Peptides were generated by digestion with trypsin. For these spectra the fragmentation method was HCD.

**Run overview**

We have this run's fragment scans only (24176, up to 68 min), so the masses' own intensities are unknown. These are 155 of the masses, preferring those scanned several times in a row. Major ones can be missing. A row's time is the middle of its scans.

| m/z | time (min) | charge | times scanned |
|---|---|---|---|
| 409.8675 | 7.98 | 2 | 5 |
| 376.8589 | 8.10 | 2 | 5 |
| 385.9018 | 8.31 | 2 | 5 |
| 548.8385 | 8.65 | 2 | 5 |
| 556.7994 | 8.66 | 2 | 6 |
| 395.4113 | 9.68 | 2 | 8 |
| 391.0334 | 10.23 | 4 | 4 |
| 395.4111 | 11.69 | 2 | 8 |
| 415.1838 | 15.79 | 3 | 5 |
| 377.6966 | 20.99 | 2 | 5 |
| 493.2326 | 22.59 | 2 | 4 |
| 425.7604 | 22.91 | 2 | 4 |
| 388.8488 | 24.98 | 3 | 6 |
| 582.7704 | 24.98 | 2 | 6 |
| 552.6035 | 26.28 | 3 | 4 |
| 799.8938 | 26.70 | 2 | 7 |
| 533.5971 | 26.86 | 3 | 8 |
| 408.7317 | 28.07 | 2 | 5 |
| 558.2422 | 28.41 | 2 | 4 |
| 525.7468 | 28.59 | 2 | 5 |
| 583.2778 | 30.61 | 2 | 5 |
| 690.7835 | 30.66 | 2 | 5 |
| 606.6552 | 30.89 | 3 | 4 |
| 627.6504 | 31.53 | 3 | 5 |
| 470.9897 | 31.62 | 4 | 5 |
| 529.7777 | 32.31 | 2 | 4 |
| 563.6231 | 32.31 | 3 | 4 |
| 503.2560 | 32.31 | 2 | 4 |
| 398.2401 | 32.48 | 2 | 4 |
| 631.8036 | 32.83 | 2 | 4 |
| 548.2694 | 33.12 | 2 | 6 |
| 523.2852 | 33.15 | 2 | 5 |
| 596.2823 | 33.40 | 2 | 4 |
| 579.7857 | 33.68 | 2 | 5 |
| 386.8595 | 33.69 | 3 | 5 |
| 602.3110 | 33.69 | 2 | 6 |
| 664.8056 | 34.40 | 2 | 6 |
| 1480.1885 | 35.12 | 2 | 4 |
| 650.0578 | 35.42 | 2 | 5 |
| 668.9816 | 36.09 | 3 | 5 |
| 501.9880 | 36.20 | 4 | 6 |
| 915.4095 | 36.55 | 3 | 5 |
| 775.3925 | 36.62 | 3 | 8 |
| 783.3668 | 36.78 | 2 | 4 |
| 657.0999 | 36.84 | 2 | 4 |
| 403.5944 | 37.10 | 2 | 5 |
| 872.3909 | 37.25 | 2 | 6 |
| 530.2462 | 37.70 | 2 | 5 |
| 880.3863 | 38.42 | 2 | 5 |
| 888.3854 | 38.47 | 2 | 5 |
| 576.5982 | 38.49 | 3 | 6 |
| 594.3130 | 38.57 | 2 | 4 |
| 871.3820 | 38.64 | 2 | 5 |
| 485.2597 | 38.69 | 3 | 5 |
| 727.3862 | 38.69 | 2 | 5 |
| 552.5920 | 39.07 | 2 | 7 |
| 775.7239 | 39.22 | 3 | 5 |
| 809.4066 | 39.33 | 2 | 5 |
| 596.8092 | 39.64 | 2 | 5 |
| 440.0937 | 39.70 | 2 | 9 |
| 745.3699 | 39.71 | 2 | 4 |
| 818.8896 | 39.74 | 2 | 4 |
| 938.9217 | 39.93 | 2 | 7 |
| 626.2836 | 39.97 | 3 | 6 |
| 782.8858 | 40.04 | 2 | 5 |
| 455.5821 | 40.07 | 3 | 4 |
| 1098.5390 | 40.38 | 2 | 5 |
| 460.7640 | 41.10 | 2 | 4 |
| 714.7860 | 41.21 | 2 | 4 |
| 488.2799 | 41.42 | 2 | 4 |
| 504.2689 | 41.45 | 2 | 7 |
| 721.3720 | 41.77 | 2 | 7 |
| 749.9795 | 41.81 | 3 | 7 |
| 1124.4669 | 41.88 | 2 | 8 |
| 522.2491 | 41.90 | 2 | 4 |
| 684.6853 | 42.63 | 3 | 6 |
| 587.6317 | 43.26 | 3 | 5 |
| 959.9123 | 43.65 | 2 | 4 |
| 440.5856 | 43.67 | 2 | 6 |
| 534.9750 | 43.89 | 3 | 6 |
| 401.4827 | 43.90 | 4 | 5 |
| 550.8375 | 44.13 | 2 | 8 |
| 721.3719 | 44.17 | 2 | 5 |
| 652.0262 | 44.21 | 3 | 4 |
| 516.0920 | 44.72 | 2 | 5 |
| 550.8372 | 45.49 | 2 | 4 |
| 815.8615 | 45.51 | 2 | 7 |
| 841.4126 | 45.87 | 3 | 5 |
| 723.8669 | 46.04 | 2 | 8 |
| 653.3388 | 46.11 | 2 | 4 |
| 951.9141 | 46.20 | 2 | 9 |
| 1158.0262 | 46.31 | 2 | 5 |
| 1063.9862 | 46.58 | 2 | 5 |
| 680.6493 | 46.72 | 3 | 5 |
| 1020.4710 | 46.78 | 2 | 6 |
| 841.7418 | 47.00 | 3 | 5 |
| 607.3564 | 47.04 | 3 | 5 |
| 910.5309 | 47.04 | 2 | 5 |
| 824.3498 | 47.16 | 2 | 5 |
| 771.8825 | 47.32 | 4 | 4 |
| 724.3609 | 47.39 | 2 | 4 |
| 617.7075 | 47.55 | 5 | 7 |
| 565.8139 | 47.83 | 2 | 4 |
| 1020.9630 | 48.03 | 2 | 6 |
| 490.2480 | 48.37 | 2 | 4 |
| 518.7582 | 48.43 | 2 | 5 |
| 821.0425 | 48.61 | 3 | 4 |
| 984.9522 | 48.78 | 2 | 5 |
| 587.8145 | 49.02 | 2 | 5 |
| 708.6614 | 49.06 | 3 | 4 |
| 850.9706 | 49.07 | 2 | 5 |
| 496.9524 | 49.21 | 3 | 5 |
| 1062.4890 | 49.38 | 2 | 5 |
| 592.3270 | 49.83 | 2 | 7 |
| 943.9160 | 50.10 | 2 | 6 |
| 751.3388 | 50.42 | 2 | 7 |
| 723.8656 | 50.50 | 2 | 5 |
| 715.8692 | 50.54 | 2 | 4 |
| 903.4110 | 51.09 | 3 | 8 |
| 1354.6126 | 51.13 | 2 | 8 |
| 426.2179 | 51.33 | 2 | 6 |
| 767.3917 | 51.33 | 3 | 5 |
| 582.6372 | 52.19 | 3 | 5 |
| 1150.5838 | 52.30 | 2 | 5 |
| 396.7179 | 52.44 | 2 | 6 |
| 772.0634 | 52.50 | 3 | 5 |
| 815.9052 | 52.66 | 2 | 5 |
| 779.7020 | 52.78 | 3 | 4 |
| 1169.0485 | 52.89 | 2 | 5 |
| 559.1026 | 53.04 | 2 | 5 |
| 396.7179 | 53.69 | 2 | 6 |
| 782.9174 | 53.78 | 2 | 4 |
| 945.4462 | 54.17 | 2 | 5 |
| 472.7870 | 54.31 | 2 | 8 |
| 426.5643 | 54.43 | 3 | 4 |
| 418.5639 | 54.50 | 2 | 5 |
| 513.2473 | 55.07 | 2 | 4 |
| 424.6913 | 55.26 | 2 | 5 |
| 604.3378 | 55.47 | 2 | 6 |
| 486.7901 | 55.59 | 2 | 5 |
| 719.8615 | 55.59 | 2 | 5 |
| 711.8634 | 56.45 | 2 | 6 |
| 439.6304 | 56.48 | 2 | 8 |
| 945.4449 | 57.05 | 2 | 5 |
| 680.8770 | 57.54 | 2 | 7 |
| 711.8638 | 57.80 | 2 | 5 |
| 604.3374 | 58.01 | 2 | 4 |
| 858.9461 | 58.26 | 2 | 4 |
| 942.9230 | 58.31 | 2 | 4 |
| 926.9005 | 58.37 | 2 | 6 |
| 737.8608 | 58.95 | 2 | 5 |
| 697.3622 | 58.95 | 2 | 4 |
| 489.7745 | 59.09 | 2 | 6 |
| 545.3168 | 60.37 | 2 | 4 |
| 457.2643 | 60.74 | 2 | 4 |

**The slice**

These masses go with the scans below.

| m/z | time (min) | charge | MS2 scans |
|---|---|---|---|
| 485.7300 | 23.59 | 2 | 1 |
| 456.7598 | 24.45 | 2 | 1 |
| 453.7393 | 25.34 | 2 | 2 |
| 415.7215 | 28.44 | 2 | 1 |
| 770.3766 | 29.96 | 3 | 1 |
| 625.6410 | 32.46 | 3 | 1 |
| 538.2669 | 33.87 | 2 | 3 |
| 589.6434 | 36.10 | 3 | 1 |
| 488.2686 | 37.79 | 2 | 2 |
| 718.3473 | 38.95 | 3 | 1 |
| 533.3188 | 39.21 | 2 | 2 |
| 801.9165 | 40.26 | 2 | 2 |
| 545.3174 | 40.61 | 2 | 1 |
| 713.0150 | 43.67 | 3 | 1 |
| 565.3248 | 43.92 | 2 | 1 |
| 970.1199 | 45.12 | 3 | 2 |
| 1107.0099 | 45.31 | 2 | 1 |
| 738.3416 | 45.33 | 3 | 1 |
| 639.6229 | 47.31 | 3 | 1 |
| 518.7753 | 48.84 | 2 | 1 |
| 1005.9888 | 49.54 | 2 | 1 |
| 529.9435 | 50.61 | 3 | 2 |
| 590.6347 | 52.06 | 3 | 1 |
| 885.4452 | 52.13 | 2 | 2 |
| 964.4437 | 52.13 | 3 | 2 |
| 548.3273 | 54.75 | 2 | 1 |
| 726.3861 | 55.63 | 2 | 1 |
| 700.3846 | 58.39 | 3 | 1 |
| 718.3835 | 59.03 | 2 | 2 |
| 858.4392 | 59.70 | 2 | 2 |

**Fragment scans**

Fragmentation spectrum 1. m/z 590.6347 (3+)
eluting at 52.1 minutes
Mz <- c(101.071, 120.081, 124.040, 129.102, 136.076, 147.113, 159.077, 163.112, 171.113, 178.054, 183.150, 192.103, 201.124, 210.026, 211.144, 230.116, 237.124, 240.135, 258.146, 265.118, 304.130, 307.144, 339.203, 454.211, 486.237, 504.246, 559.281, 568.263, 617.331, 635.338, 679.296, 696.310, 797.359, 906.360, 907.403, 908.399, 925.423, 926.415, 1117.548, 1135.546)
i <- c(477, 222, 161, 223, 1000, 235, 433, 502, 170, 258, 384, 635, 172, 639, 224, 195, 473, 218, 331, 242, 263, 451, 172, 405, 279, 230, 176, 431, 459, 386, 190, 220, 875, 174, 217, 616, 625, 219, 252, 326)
Best candidate: YTGLSLPIQTQNFC(+57.02)K [0.99]
Peak labels:
101.071	immonium Q
120.081	immonium F
129.102	y1-18
136.076	immonium Y
147.113	y1
159.077	internal TG
171.113	internal GL
183.150	internal LP-28
201.124	internal LS
211.144	internal LP
237.124	a2
240.135	internal GLS-18
258.146	internal GLS
265.118	b2
304.130	b3-18
307.144	y2
339.203	internal PIQ
454.211	y3
504.246	b5-18
559.281	y9-18^2
568.263	y4
617.331	b6-18
635.338	b6
679.296	y5-17
696.310	y5
797.359	y6
907.403	y7-18
908.399	y7-17
925.423	y7
1117.548	y9-18
1135.546	y9

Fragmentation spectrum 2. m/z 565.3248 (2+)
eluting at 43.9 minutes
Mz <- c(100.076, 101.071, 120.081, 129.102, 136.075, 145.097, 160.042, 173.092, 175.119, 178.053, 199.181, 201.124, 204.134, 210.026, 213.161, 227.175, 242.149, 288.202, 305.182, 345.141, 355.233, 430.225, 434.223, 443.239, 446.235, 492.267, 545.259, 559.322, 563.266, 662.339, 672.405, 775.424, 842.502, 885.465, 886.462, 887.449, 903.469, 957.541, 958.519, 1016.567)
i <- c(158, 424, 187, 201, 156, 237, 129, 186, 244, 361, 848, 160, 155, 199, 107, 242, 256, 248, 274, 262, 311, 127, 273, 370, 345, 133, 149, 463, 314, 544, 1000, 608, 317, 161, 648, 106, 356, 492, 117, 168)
Best candidate: LLQLVEETGK [0.99]
Peak labels:
101.071	immonium Q
129.102	y1-18
199.181	a2
204.134	y2
213.161	internal LV
227.175	b2
242.149	internal LQ
305.182	y3
355.233	b3
434.223	y4
443.239	y8-18^2
545.259	y5-18
563.266	y5
662.339	y6
775.424	y7
885.465	y8-18
886.462	y8-17
903.469	y8
1016.567	y9

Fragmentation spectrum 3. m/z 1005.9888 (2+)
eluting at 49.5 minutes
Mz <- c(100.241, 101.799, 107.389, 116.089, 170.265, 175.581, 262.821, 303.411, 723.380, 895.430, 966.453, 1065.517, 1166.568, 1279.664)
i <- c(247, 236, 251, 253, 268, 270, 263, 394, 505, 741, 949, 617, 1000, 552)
Best candidate: EGGSSGSGLLTVAGDGSYQLR [0.90]
Peak labels:
723.380	y6
895.430	y8
966.453	y9
1065.517	y10
1166.568	y11
1279.664	y12

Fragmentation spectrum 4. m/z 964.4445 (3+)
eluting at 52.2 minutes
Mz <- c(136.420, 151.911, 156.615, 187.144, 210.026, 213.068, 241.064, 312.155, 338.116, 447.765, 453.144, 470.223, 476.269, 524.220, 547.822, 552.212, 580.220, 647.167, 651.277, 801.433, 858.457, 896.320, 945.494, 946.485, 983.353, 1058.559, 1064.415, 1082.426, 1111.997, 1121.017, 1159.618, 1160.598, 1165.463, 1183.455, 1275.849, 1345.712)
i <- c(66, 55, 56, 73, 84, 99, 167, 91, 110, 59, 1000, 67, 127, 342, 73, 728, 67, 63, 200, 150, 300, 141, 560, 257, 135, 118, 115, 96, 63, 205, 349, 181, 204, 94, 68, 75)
Best candidate: C(+39.99)PPDVVPAC(+57.02)HNSNDSVTISGPVESLEK [0.40]
Peak labels:
213.068	a2
241.064	b2
312.155	internal PDV
338.116	b3
453.144	b4
476.269	y4
552.212	b5
651.277	b6
801.433	y7
858.457	y8
945.494	y9
1058.559	y10
1121.017	y21^2
1159.618	y11
1345.712	y13

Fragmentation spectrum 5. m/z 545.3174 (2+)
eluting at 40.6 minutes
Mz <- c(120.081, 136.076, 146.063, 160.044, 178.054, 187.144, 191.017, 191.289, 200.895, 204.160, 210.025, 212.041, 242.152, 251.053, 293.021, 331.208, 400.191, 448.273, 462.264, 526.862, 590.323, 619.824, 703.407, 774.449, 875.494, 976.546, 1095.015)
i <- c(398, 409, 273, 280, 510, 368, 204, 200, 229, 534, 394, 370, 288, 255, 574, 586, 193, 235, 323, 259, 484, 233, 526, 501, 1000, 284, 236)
Best candidate: ITTALQSLSR [0.99]
Peak labels:
187.144	a2
462.264	y4
590.323	y5
703.407	y6
774.449	y7
875.494	y8
976.546	y9

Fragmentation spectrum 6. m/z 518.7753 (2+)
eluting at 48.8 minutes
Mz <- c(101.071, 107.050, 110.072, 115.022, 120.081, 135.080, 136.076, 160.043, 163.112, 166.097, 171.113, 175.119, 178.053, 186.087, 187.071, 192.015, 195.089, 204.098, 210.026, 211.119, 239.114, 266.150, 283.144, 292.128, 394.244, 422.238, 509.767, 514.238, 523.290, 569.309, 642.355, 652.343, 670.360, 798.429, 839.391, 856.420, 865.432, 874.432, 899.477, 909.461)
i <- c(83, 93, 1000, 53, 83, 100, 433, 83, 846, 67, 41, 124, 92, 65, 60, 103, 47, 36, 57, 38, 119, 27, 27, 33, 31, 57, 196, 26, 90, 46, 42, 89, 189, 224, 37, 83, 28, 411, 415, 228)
Best candidate: unidentified

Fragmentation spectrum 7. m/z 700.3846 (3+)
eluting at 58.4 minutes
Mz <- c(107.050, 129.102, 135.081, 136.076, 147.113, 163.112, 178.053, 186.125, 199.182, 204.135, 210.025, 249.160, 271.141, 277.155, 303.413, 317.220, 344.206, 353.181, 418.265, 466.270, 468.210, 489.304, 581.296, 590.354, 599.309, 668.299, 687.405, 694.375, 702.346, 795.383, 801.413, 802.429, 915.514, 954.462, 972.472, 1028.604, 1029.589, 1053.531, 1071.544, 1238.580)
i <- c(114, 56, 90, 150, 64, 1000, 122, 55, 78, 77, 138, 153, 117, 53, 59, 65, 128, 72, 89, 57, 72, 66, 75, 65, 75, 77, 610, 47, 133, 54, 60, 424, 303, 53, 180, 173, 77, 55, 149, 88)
Best candidate: LYDGPGVVGNVLIDPTATIGK [0.99]
Peak labels:
129.102	y1-18
136.076	immonium Y
147.113	y1
186.125	y2-18
204.135	y2
249.160	a2
271.141	internal VGN
277.155	b2
317.220	y3
344.206	y7^2
418.265	y4
489.304	y5
590.354	y6
687.405	y7
694.375	precursor-18^3
702.346	b7
801.413	b8
802.429	y8
915.514	y9
954.462	b10-18
972.472	b10
1028.604	y10
1053.531	b11-18
1071.544	b11

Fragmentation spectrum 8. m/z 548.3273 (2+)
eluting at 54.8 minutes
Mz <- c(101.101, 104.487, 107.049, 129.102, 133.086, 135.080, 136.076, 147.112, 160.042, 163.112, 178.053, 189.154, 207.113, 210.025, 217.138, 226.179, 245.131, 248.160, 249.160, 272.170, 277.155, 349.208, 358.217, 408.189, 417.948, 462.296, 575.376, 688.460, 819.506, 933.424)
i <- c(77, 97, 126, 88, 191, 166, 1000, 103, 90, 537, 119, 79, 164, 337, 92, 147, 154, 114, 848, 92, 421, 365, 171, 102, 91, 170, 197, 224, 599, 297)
Best candidate: LYMLLITTK [0.99]
Peak labels:
129.102	y1-18
136.076	immonium Y
147.112	y1
217.138	internal ML-28
245.131	internal ML
248.160	y2
249.160	a2
277.155	b2
349.208	y3
358.217	internal MLL
462.296	y4
575.376	y5
688.460	y6
819.506	y7

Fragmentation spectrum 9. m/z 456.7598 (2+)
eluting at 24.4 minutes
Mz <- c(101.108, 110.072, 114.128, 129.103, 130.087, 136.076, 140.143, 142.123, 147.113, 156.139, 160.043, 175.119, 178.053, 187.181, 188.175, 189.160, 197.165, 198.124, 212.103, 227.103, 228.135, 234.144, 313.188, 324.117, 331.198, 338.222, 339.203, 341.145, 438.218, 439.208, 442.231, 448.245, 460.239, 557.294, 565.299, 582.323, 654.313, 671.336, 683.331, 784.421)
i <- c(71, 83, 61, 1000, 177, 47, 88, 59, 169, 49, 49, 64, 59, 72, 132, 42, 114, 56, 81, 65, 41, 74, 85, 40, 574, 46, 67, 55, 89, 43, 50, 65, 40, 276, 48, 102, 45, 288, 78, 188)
Best candidate: KINPEPSK [0.99]
Peak labels:
101.108	a1
129.103	y1-18
130.087	y1-17
147.113	y1
212.103	internal NP
227.103	internal PE
228.135	internal IN
234.144	y2
313.188	y3-18
331.198	y3
338.222	b3-18
339.203	b3-17
341.145	internal NPE
442.231	y4-18
448.245	precursor-17^2
460.239	y4
557.294	y5
565.299	b5-17
582.323	b5
654.313	y6-17
671.336	y6
784.421	y7

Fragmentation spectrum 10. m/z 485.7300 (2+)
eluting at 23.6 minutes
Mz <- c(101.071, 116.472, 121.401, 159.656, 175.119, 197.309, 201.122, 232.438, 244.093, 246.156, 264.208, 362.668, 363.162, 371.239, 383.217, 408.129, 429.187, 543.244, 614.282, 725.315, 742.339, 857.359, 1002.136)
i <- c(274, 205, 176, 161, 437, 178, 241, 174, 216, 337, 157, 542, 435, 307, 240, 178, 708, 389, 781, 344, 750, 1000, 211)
Best candidate: IDQAC(+57.02)HAR [0.99]
Peak labels:
101.071	immonium Q
175.119	y1
201.122	a2
244.093	internal DQ
246.156	y2
383.217	y3
429.187	y7^2
543.244	y4
614.282	y5
742.339	y6
857.359	y7

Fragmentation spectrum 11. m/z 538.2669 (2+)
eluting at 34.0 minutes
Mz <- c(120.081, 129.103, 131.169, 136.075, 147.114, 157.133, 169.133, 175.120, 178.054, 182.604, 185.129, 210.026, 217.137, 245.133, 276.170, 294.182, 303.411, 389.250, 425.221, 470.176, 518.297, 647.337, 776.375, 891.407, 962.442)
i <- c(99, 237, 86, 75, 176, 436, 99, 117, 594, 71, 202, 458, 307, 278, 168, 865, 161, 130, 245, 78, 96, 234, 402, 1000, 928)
Best candidate: IADEEELTR [0.99]
Peak labels:
157.133	a2
175.120	y1
185.129	b2
276.170	y2
389.250	y3
518.297	y4
647.337	y5
776.375	y6
891.407	y7
962.442	y8

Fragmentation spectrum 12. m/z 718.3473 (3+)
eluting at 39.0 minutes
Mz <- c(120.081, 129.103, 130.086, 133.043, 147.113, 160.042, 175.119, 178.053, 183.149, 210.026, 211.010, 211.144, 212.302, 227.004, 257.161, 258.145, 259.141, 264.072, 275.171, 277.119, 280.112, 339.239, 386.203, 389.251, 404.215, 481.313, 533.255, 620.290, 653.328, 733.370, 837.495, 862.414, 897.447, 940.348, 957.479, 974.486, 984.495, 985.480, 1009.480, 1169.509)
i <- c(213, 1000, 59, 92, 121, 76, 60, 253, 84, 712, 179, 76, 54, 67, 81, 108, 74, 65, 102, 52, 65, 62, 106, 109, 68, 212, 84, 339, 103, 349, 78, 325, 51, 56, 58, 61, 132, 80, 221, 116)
Best candidate: AAKPLPTTGM(+15.99)C(+57.02)FELSEEQK [0.99]
Peak labels:
120.081	immonium F
129.103	y1-18
130.086	y1-17
133.043	immonium C(cam)
147.113	y1
183.149	internal PL-28
211.144	internal PL
257.161	y2-18
258.145	y2-17
275.171	y2
277.119	internal FE
339.239	internal KPL
386.203	y3-18
404.215	y3
481.313	b5
533.255	y4
620.290	y5
733.370	y6
862.414	y7
1009.480	y8
1169.509	y9

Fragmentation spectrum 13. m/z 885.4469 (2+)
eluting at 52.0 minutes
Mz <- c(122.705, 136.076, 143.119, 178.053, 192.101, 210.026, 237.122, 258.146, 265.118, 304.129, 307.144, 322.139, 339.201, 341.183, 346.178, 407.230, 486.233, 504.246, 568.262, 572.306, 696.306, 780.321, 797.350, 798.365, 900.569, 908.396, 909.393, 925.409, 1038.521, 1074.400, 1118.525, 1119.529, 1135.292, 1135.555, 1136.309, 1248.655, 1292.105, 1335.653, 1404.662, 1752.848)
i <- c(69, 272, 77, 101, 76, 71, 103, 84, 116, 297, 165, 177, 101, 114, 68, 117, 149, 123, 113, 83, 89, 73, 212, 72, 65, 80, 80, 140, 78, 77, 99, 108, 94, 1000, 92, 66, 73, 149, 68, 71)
Same neutral mass as scan 1, in a different charge state and at about the same time. The peaks in common include that scan's b2, y2, y4, y5, y6, y7 and y9.
Best candidate: YTGLSLPIQTQNFC(+57.02)K [0.99]
Peak labels:
136.076	immonium Y
237.122	a2
258.146	internal GLS
265.118	b2
304.129	b3-18
307.144	y2
322.139	b3
339.201	internal PIQ
504.246	b5-18
568.262	y4
696.306	y5
780.321	y6-17
797.350	y6
908.396	y7-17
909.393	y7-17 isotope
925.409	y7
1038.521	y8
1118.525	y9-17
1119.529	y9-17 isotope
1135.555	y9
1248.655	y10
1335.653	y11

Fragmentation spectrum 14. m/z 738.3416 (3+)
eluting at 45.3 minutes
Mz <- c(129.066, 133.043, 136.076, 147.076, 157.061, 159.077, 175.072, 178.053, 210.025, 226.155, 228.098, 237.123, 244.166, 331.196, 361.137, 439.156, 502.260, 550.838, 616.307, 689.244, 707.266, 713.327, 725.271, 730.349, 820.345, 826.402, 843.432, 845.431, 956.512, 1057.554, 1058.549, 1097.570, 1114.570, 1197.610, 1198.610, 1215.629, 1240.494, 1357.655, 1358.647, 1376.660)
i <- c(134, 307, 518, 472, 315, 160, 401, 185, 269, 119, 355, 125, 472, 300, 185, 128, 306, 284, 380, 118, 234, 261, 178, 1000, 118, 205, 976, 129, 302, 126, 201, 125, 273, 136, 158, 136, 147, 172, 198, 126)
Best candidate: SSADGGSYIC(+57.02)TGTLLNNGNSPK [0.99]
Peak labels:
133.043	immonium C(cam)
136.076	immonium Y
147.076	a2
157.061	b2-18
159.077	internal SA
175.072	b2
226.155	y2-18
228.098	b3-18
244.166	y2
331.196	y3
361.137	b4
502.260	y5
616.307	y6
707.266	b8-18
713.327	y7-17
725.271	b8
730.349	y7
820.345	b9-18
826.402	y15^2
843.432	y8
956.512	y9
1057.554	y10
1097.570	y11-17
1114.570	y11
1197.610	y12-18
1198.610	y12-17
1215.629	y12
1357.655	y13-18
1358.647	y13-17

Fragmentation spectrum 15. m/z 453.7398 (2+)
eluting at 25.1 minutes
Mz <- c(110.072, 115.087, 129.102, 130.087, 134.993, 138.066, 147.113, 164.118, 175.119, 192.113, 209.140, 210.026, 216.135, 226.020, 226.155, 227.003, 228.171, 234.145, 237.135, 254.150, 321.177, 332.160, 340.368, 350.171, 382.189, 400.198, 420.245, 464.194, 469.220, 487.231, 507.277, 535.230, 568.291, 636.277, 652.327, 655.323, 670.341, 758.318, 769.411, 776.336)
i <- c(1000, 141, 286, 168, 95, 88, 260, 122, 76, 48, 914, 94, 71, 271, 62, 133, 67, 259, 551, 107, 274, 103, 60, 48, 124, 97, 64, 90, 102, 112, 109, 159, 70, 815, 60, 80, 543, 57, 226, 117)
Best candidate: HVYSVSSK [0.99]
Peak labels:
110.072	immonium H
129.102	y1-18
130.087	y1-17
147.113	y1
209.140	a2
216.135	y2-18
234.145	y2
237.135	b2
321.177	y3
332.160	internal VYS-18
350.171	internal VYS
382.189	b3-18
400.198	b3
420.245	y4
469.220	b4-18
487.231	b4
507.277	y5
568.291	b5-18
652.327	y6-18
655.323	b6-18
670.341	y6
769.411	y7

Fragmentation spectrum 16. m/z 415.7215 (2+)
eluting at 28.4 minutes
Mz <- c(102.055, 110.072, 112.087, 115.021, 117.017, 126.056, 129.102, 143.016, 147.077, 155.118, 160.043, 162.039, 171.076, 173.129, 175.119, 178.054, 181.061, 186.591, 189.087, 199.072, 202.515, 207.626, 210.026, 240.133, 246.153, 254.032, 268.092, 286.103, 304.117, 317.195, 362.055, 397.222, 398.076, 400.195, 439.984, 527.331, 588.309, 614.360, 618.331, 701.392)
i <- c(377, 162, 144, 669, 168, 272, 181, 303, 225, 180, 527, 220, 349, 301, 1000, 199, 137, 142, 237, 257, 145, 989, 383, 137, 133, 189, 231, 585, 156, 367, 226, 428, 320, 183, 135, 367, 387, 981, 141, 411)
Best candidate: ESSLPAAR [0.99]
Peak labels:
102.055	a1
112.087	immonium R-17
175.119	y1
189.087	a2
199.072	b2-18
207.626	y4^2
240.133	internal PAA
246.153	y2
286.103	b3-18
304.117	b3
317.195	y3
397.222	y4-17
527.331	y5
614.360	y6
701.392	y7

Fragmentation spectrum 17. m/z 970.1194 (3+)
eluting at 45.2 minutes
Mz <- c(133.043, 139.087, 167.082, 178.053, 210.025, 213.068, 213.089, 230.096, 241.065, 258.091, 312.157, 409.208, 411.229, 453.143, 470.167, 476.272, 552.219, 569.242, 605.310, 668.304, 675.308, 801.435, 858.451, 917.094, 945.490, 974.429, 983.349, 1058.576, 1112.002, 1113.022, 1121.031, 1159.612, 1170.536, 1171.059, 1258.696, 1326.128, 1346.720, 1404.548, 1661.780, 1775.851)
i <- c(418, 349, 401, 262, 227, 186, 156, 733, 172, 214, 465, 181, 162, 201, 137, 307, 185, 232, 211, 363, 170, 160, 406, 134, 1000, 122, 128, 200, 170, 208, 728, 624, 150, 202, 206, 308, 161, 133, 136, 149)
Best candidate: C(+57.02)PPDVVPAC(+57.02)HNSNDSVTISGPVESLEK [0.99]
Peak labels:
133.043	a1
213.089	internal PD
230.096	a2
258.091	b2
312.157	internal PDV
409.208	internal PPDV
470.167	b4
476.272	y4
569.242	b5
605.310	y5
668.304	b6
801.435	y7
858.451	y8
945.490	y9
1058.576	y10
1112.002	y21-18^2
1121.031	y21^2
1159.612	y11
1258.696	y12
1326.128	y25^2
1775.851	y17

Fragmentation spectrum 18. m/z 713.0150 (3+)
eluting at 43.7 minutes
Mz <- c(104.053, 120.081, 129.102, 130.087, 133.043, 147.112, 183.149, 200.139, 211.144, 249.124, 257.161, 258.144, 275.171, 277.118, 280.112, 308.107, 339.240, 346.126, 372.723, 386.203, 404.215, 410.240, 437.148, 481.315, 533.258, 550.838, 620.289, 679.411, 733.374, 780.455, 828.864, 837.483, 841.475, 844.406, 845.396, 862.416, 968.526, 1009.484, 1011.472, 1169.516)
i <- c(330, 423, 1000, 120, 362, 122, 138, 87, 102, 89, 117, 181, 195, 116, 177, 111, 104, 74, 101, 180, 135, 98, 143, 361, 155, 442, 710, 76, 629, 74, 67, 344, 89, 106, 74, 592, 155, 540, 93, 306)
Against scan 12, this peptide measures about 16.00 Da lighter. Recurring here: that scan's y2, y3, y4, y5, y6, y7, y8 and y9.
Best candidate: AAKPLPTTGMC(+57.02)FELSEEQK [0.99]
Peak labels:
104.053	immonium M
120.081	immonium F
129.102	y1-18
130.087	y1-17
133.043	immonium C(cam)
147.112	y1
183.149	internal PL-28
200.139	internal AK
211.144	internal PL
249.124	internal FE-28
257.161	y2-18
258.144	y2-17
275.171	y2
277.118	internal FE
280.112	internal C(+57.02)F-28
308.107	internal C(+57.02)F
339.240	internal KPL
346.126	internal SEE
386.203	y3-18
404.215	y3
410.240	b9-18^2
437.148	internal C(+57.02)FE
481.315	b5
533.258	y4
620.289	y5
679.411	b7
733.374	y6
780.455	b8
828.864	y14^2
837.483	b9
844.406	y7-18
845.396	y7-17
862.416	y7
968.526	b10
1009.484	y8
1169.516	y9

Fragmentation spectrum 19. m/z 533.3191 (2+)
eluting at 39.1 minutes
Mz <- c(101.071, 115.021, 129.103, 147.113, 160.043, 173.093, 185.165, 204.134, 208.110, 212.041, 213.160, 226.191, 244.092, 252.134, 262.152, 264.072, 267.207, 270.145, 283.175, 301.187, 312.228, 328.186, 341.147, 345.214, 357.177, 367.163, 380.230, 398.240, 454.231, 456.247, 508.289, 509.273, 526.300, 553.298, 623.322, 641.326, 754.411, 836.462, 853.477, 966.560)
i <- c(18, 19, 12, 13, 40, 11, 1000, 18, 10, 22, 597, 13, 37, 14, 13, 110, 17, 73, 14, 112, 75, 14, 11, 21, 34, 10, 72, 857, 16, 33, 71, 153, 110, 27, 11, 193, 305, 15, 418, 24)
Best candidate: VIVLDQPPGK [0.99]
Peak labels:
101.071	immonium Q
129.103	y1-18
147.113	y1
185.165	a2
204.134	y2
213.160	b2
244.092	internal DQ
252.134	internal PPG
283.175	y3-18
301.187	y3
312.228	b3
328.186	internal VLD
341.147	internal DQP
357.177	internal LDQ
380.230	y4-18
398.240	y4
454.231	internal LDQP
456.247	internal VLDQ
509.273	y5-17
526.300	y5
641.326	y6
754.411	y7
853.477	y8
966.560	y9

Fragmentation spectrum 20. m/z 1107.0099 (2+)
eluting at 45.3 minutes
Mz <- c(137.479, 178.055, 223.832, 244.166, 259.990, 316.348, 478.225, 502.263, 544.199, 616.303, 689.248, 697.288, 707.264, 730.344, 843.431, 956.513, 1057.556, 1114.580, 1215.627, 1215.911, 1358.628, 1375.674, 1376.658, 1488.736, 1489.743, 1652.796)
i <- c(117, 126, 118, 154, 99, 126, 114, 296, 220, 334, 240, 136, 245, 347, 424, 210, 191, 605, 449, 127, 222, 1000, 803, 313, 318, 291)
Same neutral mass as scan 14, at another charge and at about the same time. Recurring here: scan 14's y5, y6, y7, y8, y9, y10, y11 and y12.
Best candidate: SSADGGSYIC(+57.02)TGTLLNNGNSPK [0.99]
Peak labels:
244.166	y2
502.263	y5
544.199	b7-18
616.303	y6
707.264	b8-18
730.344	y7
843.431	y8
956.513	y9
1057.556	y10
1114.580	y11
1215.627	y12
1358.628	y13-17
1375.674	y13
1488.736	y14
1489.743	y14 isotope

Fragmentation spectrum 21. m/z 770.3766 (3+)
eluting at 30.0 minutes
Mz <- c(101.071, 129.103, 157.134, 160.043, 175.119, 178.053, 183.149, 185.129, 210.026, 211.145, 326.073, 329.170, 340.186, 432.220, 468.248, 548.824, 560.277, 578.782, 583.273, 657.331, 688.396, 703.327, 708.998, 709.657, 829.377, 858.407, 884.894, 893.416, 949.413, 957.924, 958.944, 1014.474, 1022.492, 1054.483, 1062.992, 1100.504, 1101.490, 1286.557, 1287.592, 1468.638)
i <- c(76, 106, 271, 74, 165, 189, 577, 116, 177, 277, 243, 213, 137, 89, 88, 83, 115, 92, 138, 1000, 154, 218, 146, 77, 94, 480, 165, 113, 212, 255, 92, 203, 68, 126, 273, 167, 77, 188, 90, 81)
Best candidate: IAPLEQDKQGENQSNPQQER [0.99]
Peak labels:
101.071	immonium Q
157.134	a2
175.119	y1
183.149	internal PL-28
185.129	b2
211.145	internal PL
329.170	y5^2
340.186	internal PLE
432.220	y3
468.248	internal PLEQ
560.277	y4
583.273	internal PLEQD
657.331	y5
708.998	y18^3
829.377	y14^2
858.407	y7
884.894	y15-17^2
893.416	y15^2
949.413	y16-17^2
957.924	y16^2
1014.474	y17^2
1054.483	y18-17^2
1062.992	y18^2
1100.504	y9
1286.557	y11

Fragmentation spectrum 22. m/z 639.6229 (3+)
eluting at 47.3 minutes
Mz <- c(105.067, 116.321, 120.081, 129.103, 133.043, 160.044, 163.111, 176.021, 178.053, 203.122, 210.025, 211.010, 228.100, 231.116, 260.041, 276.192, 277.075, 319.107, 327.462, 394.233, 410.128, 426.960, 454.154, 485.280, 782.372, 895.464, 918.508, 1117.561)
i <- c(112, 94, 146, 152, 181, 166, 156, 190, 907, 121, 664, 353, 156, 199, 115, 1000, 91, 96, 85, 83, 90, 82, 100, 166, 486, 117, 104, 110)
Best candidate: none found

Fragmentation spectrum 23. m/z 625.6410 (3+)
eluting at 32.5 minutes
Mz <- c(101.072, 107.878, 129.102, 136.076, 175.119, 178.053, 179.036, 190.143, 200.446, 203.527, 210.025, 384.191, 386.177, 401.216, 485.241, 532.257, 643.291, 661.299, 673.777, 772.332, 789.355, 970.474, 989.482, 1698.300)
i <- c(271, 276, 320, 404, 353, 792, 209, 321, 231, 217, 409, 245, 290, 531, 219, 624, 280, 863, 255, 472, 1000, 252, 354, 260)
Best candidate: YKDHQTLTVQEMPER [0.90]
Peak labels:
101.072	immonium Q
136.076	immonium Y
175.119	y1
384.191	y3-17
386.177	y6-18^2
401.216	y3
485.241	b8-18^2
532.257	y4
643.291	y5-18
661.299	y5
772.332	y6-17
789.355	y6
970.474	b8-17
989.482	y8

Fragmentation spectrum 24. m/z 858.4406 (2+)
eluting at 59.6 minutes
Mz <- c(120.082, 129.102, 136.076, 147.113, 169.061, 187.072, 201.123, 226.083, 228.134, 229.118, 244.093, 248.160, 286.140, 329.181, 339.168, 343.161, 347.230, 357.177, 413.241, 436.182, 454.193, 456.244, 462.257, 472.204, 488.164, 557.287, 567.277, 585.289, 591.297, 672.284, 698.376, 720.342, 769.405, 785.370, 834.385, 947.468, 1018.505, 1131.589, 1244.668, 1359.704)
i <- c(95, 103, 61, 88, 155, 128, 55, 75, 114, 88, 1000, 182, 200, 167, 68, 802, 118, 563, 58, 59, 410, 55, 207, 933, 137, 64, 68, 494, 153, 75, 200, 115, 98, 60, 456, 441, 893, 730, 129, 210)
Best candidate: (+42.01)-SGGLDILALNEEDVTK [0.99]
Peak labels:
129.102	y1-18
147.113	y1
169.061	b2-18
187.072	b2
201.123	internal VT
226.083	b3-18
228.134	internal LN
229.118	internal LD
244.093	b3
248.160	y2
286.140	internal GLD
329.181	a4
339.168	b4-18
343.161	internal GGLD
347.230	y3
357.177	b4
413.241	internal DILA
454.193	b5-18
462.257	y4
472.204	b5
488.164	internal NEED
567.277	b6-18
585.289	b6
591.297	y5
698.376	b7
720.342	y6
769.405	b8
834.385	y7
947.468	y8
1018.505	y9
1131.589	y10
1244.668	y11
1359.704	y12

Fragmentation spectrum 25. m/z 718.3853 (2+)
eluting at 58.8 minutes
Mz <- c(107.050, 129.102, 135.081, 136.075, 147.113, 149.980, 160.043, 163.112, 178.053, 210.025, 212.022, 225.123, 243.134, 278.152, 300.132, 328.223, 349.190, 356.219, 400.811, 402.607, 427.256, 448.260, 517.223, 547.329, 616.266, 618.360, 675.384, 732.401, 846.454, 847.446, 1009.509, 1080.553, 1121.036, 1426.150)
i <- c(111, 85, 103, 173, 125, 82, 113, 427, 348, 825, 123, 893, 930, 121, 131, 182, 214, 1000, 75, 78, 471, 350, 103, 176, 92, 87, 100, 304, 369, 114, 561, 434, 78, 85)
Best candidate: (+42.01)-SILAYNGGAVVAMK [0.99]
Peak labels:
129.102	y1-18
136.075	immonium Y
147.113	y1
225.123	b2-18
243.134	b2
278.152	y2
300.132	internal NGGA
328.223	a3
349.190	y3
356.219	b3
427.256	b4
448.260	y4
547.329	y5
618.360	y6
675.384	y7
732.401	y8
846.454	y9
1009.509	y10
1080.553	y11

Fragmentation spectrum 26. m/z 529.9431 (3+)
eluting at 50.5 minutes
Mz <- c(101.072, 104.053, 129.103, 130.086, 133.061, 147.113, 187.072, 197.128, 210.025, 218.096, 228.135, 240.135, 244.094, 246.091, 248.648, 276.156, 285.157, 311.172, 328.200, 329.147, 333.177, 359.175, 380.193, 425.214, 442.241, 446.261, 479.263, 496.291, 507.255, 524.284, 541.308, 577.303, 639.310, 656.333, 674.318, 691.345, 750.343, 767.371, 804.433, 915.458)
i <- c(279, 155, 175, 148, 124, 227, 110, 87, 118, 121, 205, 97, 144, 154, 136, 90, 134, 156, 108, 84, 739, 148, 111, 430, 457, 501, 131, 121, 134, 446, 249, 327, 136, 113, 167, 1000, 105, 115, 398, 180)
Best candidate: R(+0.98)GLNVDQLNMLGEK [0.90]
Peak labels:
101.072	immonium Q
104.053	immonium M
129.103	y1-18
130.086	y1-17
147.113	y1
187.072	internal GE
218.096	internal NM-28
228.135	internal LN
244.094	internal DQ
246.091	internal NM
276.156	y2
285.157	internal GLN
311.172	b3-17
328.200	b3
329.147	internal NVD
333.177	y3
359.175	internal LNM
425.214	b4-17
442.241	b4
446.261	y4
524.284	b5-17
541.308	b5
577.303	y5
639.310	b6-17
656.333	b6
674.318	y6-17
691.345	y6
767.371	b7-17
804.433	y7
915.458	y8-17

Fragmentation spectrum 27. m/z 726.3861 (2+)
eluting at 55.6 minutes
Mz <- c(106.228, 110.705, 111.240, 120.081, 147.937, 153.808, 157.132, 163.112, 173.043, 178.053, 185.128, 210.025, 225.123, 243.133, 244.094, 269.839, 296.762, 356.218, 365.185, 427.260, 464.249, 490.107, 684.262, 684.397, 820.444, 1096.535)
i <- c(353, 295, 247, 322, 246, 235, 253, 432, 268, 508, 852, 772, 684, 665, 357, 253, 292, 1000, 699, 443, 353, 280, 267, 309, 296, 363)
Against scan 25, this peptide measures about 16.00 Da heavier. The peaks in common include that scan's b2, b3 and b4. Moved by the same mass: that scan's y3 to 365.185, y11 to 1096.535.
Best candidate: (+42.01)-SILAYNGGAVVAM(+15.99)K [0.90]
Peak labels:
225.123	b2-18
243.133	b2
356.218	b3
365.185	y3
427.260	b4
464.249	y4
684.397	y8-64
1096.535	y11

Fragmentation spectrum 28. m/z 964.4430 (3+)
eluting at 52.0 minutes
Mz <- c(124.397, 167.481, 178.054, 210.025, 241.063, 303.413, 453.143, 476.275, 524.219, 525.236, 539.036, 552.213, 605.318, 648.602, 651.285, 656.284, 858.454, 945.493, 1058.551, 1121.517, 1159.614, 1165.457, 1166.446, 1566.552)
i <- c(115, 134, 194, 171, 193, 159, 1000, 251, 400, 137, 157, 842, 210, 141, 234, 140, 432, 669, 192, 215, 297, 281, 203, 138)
Best candidate: C(+39.99)PPDVVPAC(+57.02)HNSNDSVTISGPVESLEK [0.40]
Peak labels:
241.063	b2
453.143	b4
476.275	y4
524.219	a5
552.213	b5
605.318	y5
651.285	b6
858.454	y8
945.493	y9
1159.614	y11

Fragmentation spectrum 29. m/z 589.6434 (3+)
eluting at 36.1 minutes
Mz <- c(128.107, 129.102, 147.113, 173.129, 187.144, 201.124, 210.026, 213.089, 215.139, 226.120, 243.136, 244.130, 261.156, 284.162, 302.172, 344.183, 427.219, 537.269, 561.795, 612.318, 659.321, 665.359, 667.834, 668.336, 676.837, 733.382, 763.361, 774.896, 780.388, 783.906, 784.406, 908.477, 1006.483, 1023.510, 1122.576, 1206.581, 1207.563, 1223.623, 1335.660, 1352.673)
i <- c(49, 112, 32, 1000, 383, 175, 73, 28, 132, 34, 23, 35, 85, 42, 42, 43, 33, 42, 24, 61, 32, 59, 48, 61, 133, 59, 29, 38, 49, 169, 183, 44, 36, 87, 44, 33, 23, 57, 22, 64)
Best candidate: SITIETVDKDKFENK [0.99]
Peak labels:
129.102	y1-18
147.113	y1
173.129	a2
187.144	internal IT-28
201.124	b2
215.139	internal IT
243.136	internal IE
244.130	y2-17
261.156	y2
284.162	b3-18
302.172	b3
344.183	internal TIE
537.269	y4
561.795	y9^2
612.318	y10^2
665.359	y5
667.834	y11-18^2
668.336	y11-18^2 isotope
676.837	y11^2
733.382	y12^2
763.361	y6-17
774.896	y13-18^2
780.388	y6
783.906	y13^2
784.406	y13^2 isotope
908.477	y7
1006.483	y8-17
1023.510	y8
1122.576	y9
1223.623	y10
1335.660	y11-17
1352.673	y11

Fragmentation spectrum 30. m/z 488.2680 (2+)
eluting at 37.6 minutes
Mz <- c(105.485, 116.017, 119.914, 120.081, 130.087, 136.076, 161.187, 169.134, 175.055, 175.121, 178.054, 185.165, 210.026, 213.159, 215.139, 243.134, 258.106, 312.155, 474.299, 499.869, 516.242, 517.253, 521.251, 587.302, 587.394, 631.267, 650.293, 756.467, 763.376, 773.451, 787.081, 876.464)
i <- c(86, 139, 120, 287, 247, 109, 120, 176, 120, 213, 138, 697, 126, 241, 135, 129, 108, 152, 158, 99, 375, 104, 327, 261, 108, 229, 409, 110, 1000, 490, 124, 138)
Best candidate: VLLESC(+57.02)VR [0.99]
Peak labels:
175.121	y1
185.165	a2
213.159	b2
215.139	internal LE-28
243.134	internal LE
521.251	y4
650.293	y5
763.376	y6
876.464	y7

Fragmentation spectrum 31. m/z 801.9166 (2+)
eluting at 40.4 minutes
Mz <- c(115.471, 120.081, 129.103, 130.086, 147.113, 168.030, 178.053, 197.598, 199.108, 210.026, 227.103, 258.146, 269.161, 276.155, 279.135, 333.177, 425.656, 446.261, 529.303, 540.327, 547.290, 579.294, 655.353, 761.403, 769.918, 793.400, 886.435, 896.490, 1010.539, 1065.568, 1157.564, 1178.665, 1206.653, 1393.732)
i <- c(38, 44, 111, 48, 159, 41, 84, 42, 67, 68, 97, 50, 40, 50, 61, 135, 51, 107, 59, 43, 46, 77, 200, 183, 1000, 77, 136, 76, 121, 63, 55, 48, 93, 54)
Compared with scan 26, the neutral mass is about 15.01 Da heavier. Recurring here: that scan's y1, y2, y3 and y4.
Best candidate: RGLNVDQLNM(+15.99)LGEK [0.99]
Peak labels:
129.103	y1-18
130.086	y1-17
147.113	y1
258.146	y2-18
276.155	y2
333.177	y3
446.261	y4
540.327	b5
579.294	b10^2
655.353	b6
769.918	precursor-64^2
793.400	precursor-17^2
896.490	b8
1010.539	b9
1157.564	b10
1206.653	b11-64

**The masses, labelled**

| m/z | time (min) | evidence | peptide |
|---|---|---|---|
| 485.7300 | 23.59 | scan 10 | IDQAC(+57.02)HAR |
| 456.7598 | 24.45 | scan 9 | KINPEPSK |
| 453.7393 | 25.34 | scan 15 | HVYSVSSK |
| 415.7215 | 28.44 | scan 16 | ESSLPAAR |
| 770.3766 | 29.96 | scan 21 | IAPLEQDKQGENQSNPQQER |
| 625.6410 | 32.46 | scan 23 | YKDHQTLTVQEMPER |
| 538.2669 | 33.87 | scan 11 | IADEEELTR |
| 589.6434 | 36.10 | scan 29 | SITIETVDKDKFENK |
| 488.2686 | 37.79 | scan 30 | VLLESC(+57.02)VR |
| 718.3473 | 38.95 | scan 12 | AAKPLPTTGM(+15.99)C(+57.02)FELSEEQK |
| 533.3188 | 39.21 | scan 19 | VIVLDQPPGK |
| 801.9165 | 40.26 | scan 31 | RGLNVDQLNM(+15.99)LGEK |
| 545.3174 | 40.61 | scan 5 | ITTALQSLSR |
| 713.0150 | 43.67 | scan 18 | AAKPLPTTGMC(+57.02)FELSEEQK |
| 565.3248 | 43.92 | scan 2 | LLQLVEETGK |
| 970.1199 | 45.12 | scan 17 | C(+57.02)PPDVVPAC(+57.02)HNSNDSVTISGPVESLEK |
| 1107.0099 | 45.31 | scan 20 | SSADGGSYIC(+57.02)TGTLLNNGNSPK |
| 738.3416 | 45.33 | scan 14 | SSADGGSYIC(+57.02)TGTLLNNGNSPK |
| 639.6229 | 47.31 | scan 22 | no label |
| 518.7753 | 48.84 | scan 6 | no label |
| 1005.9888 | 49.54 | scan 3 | EGGSSGSGLLTVAGDGSYQLR |
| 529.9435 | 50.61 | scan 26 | R(+0.98)GLNVDQLNMLGEK |
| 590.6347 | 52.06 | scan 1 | YTGLSLPIQTQNFC(+57.02)K |
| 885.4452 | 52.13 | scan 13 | YTGLSLPIQTQNFC(+57.02)K |
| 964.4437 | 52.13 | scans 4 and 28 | C(+39.99)PPDVVPAC(+57.02)HNSNDSVTISGPVESLEK (only a guess) |
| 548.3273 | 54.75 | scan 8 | LYMLLITTK |
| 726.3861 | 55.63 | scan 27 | (+42.01)-SILAYNGGAVVAM(+15.99)K |
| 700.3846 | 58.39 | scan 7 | LYDGPGVVGNVLIDPTATIGK |
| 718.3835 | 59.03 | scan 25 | (+42.01)-SILAYNGGAVVAMK |
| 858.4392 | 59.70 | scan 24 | (+42.01)-SGGLDILALNEEDVTK |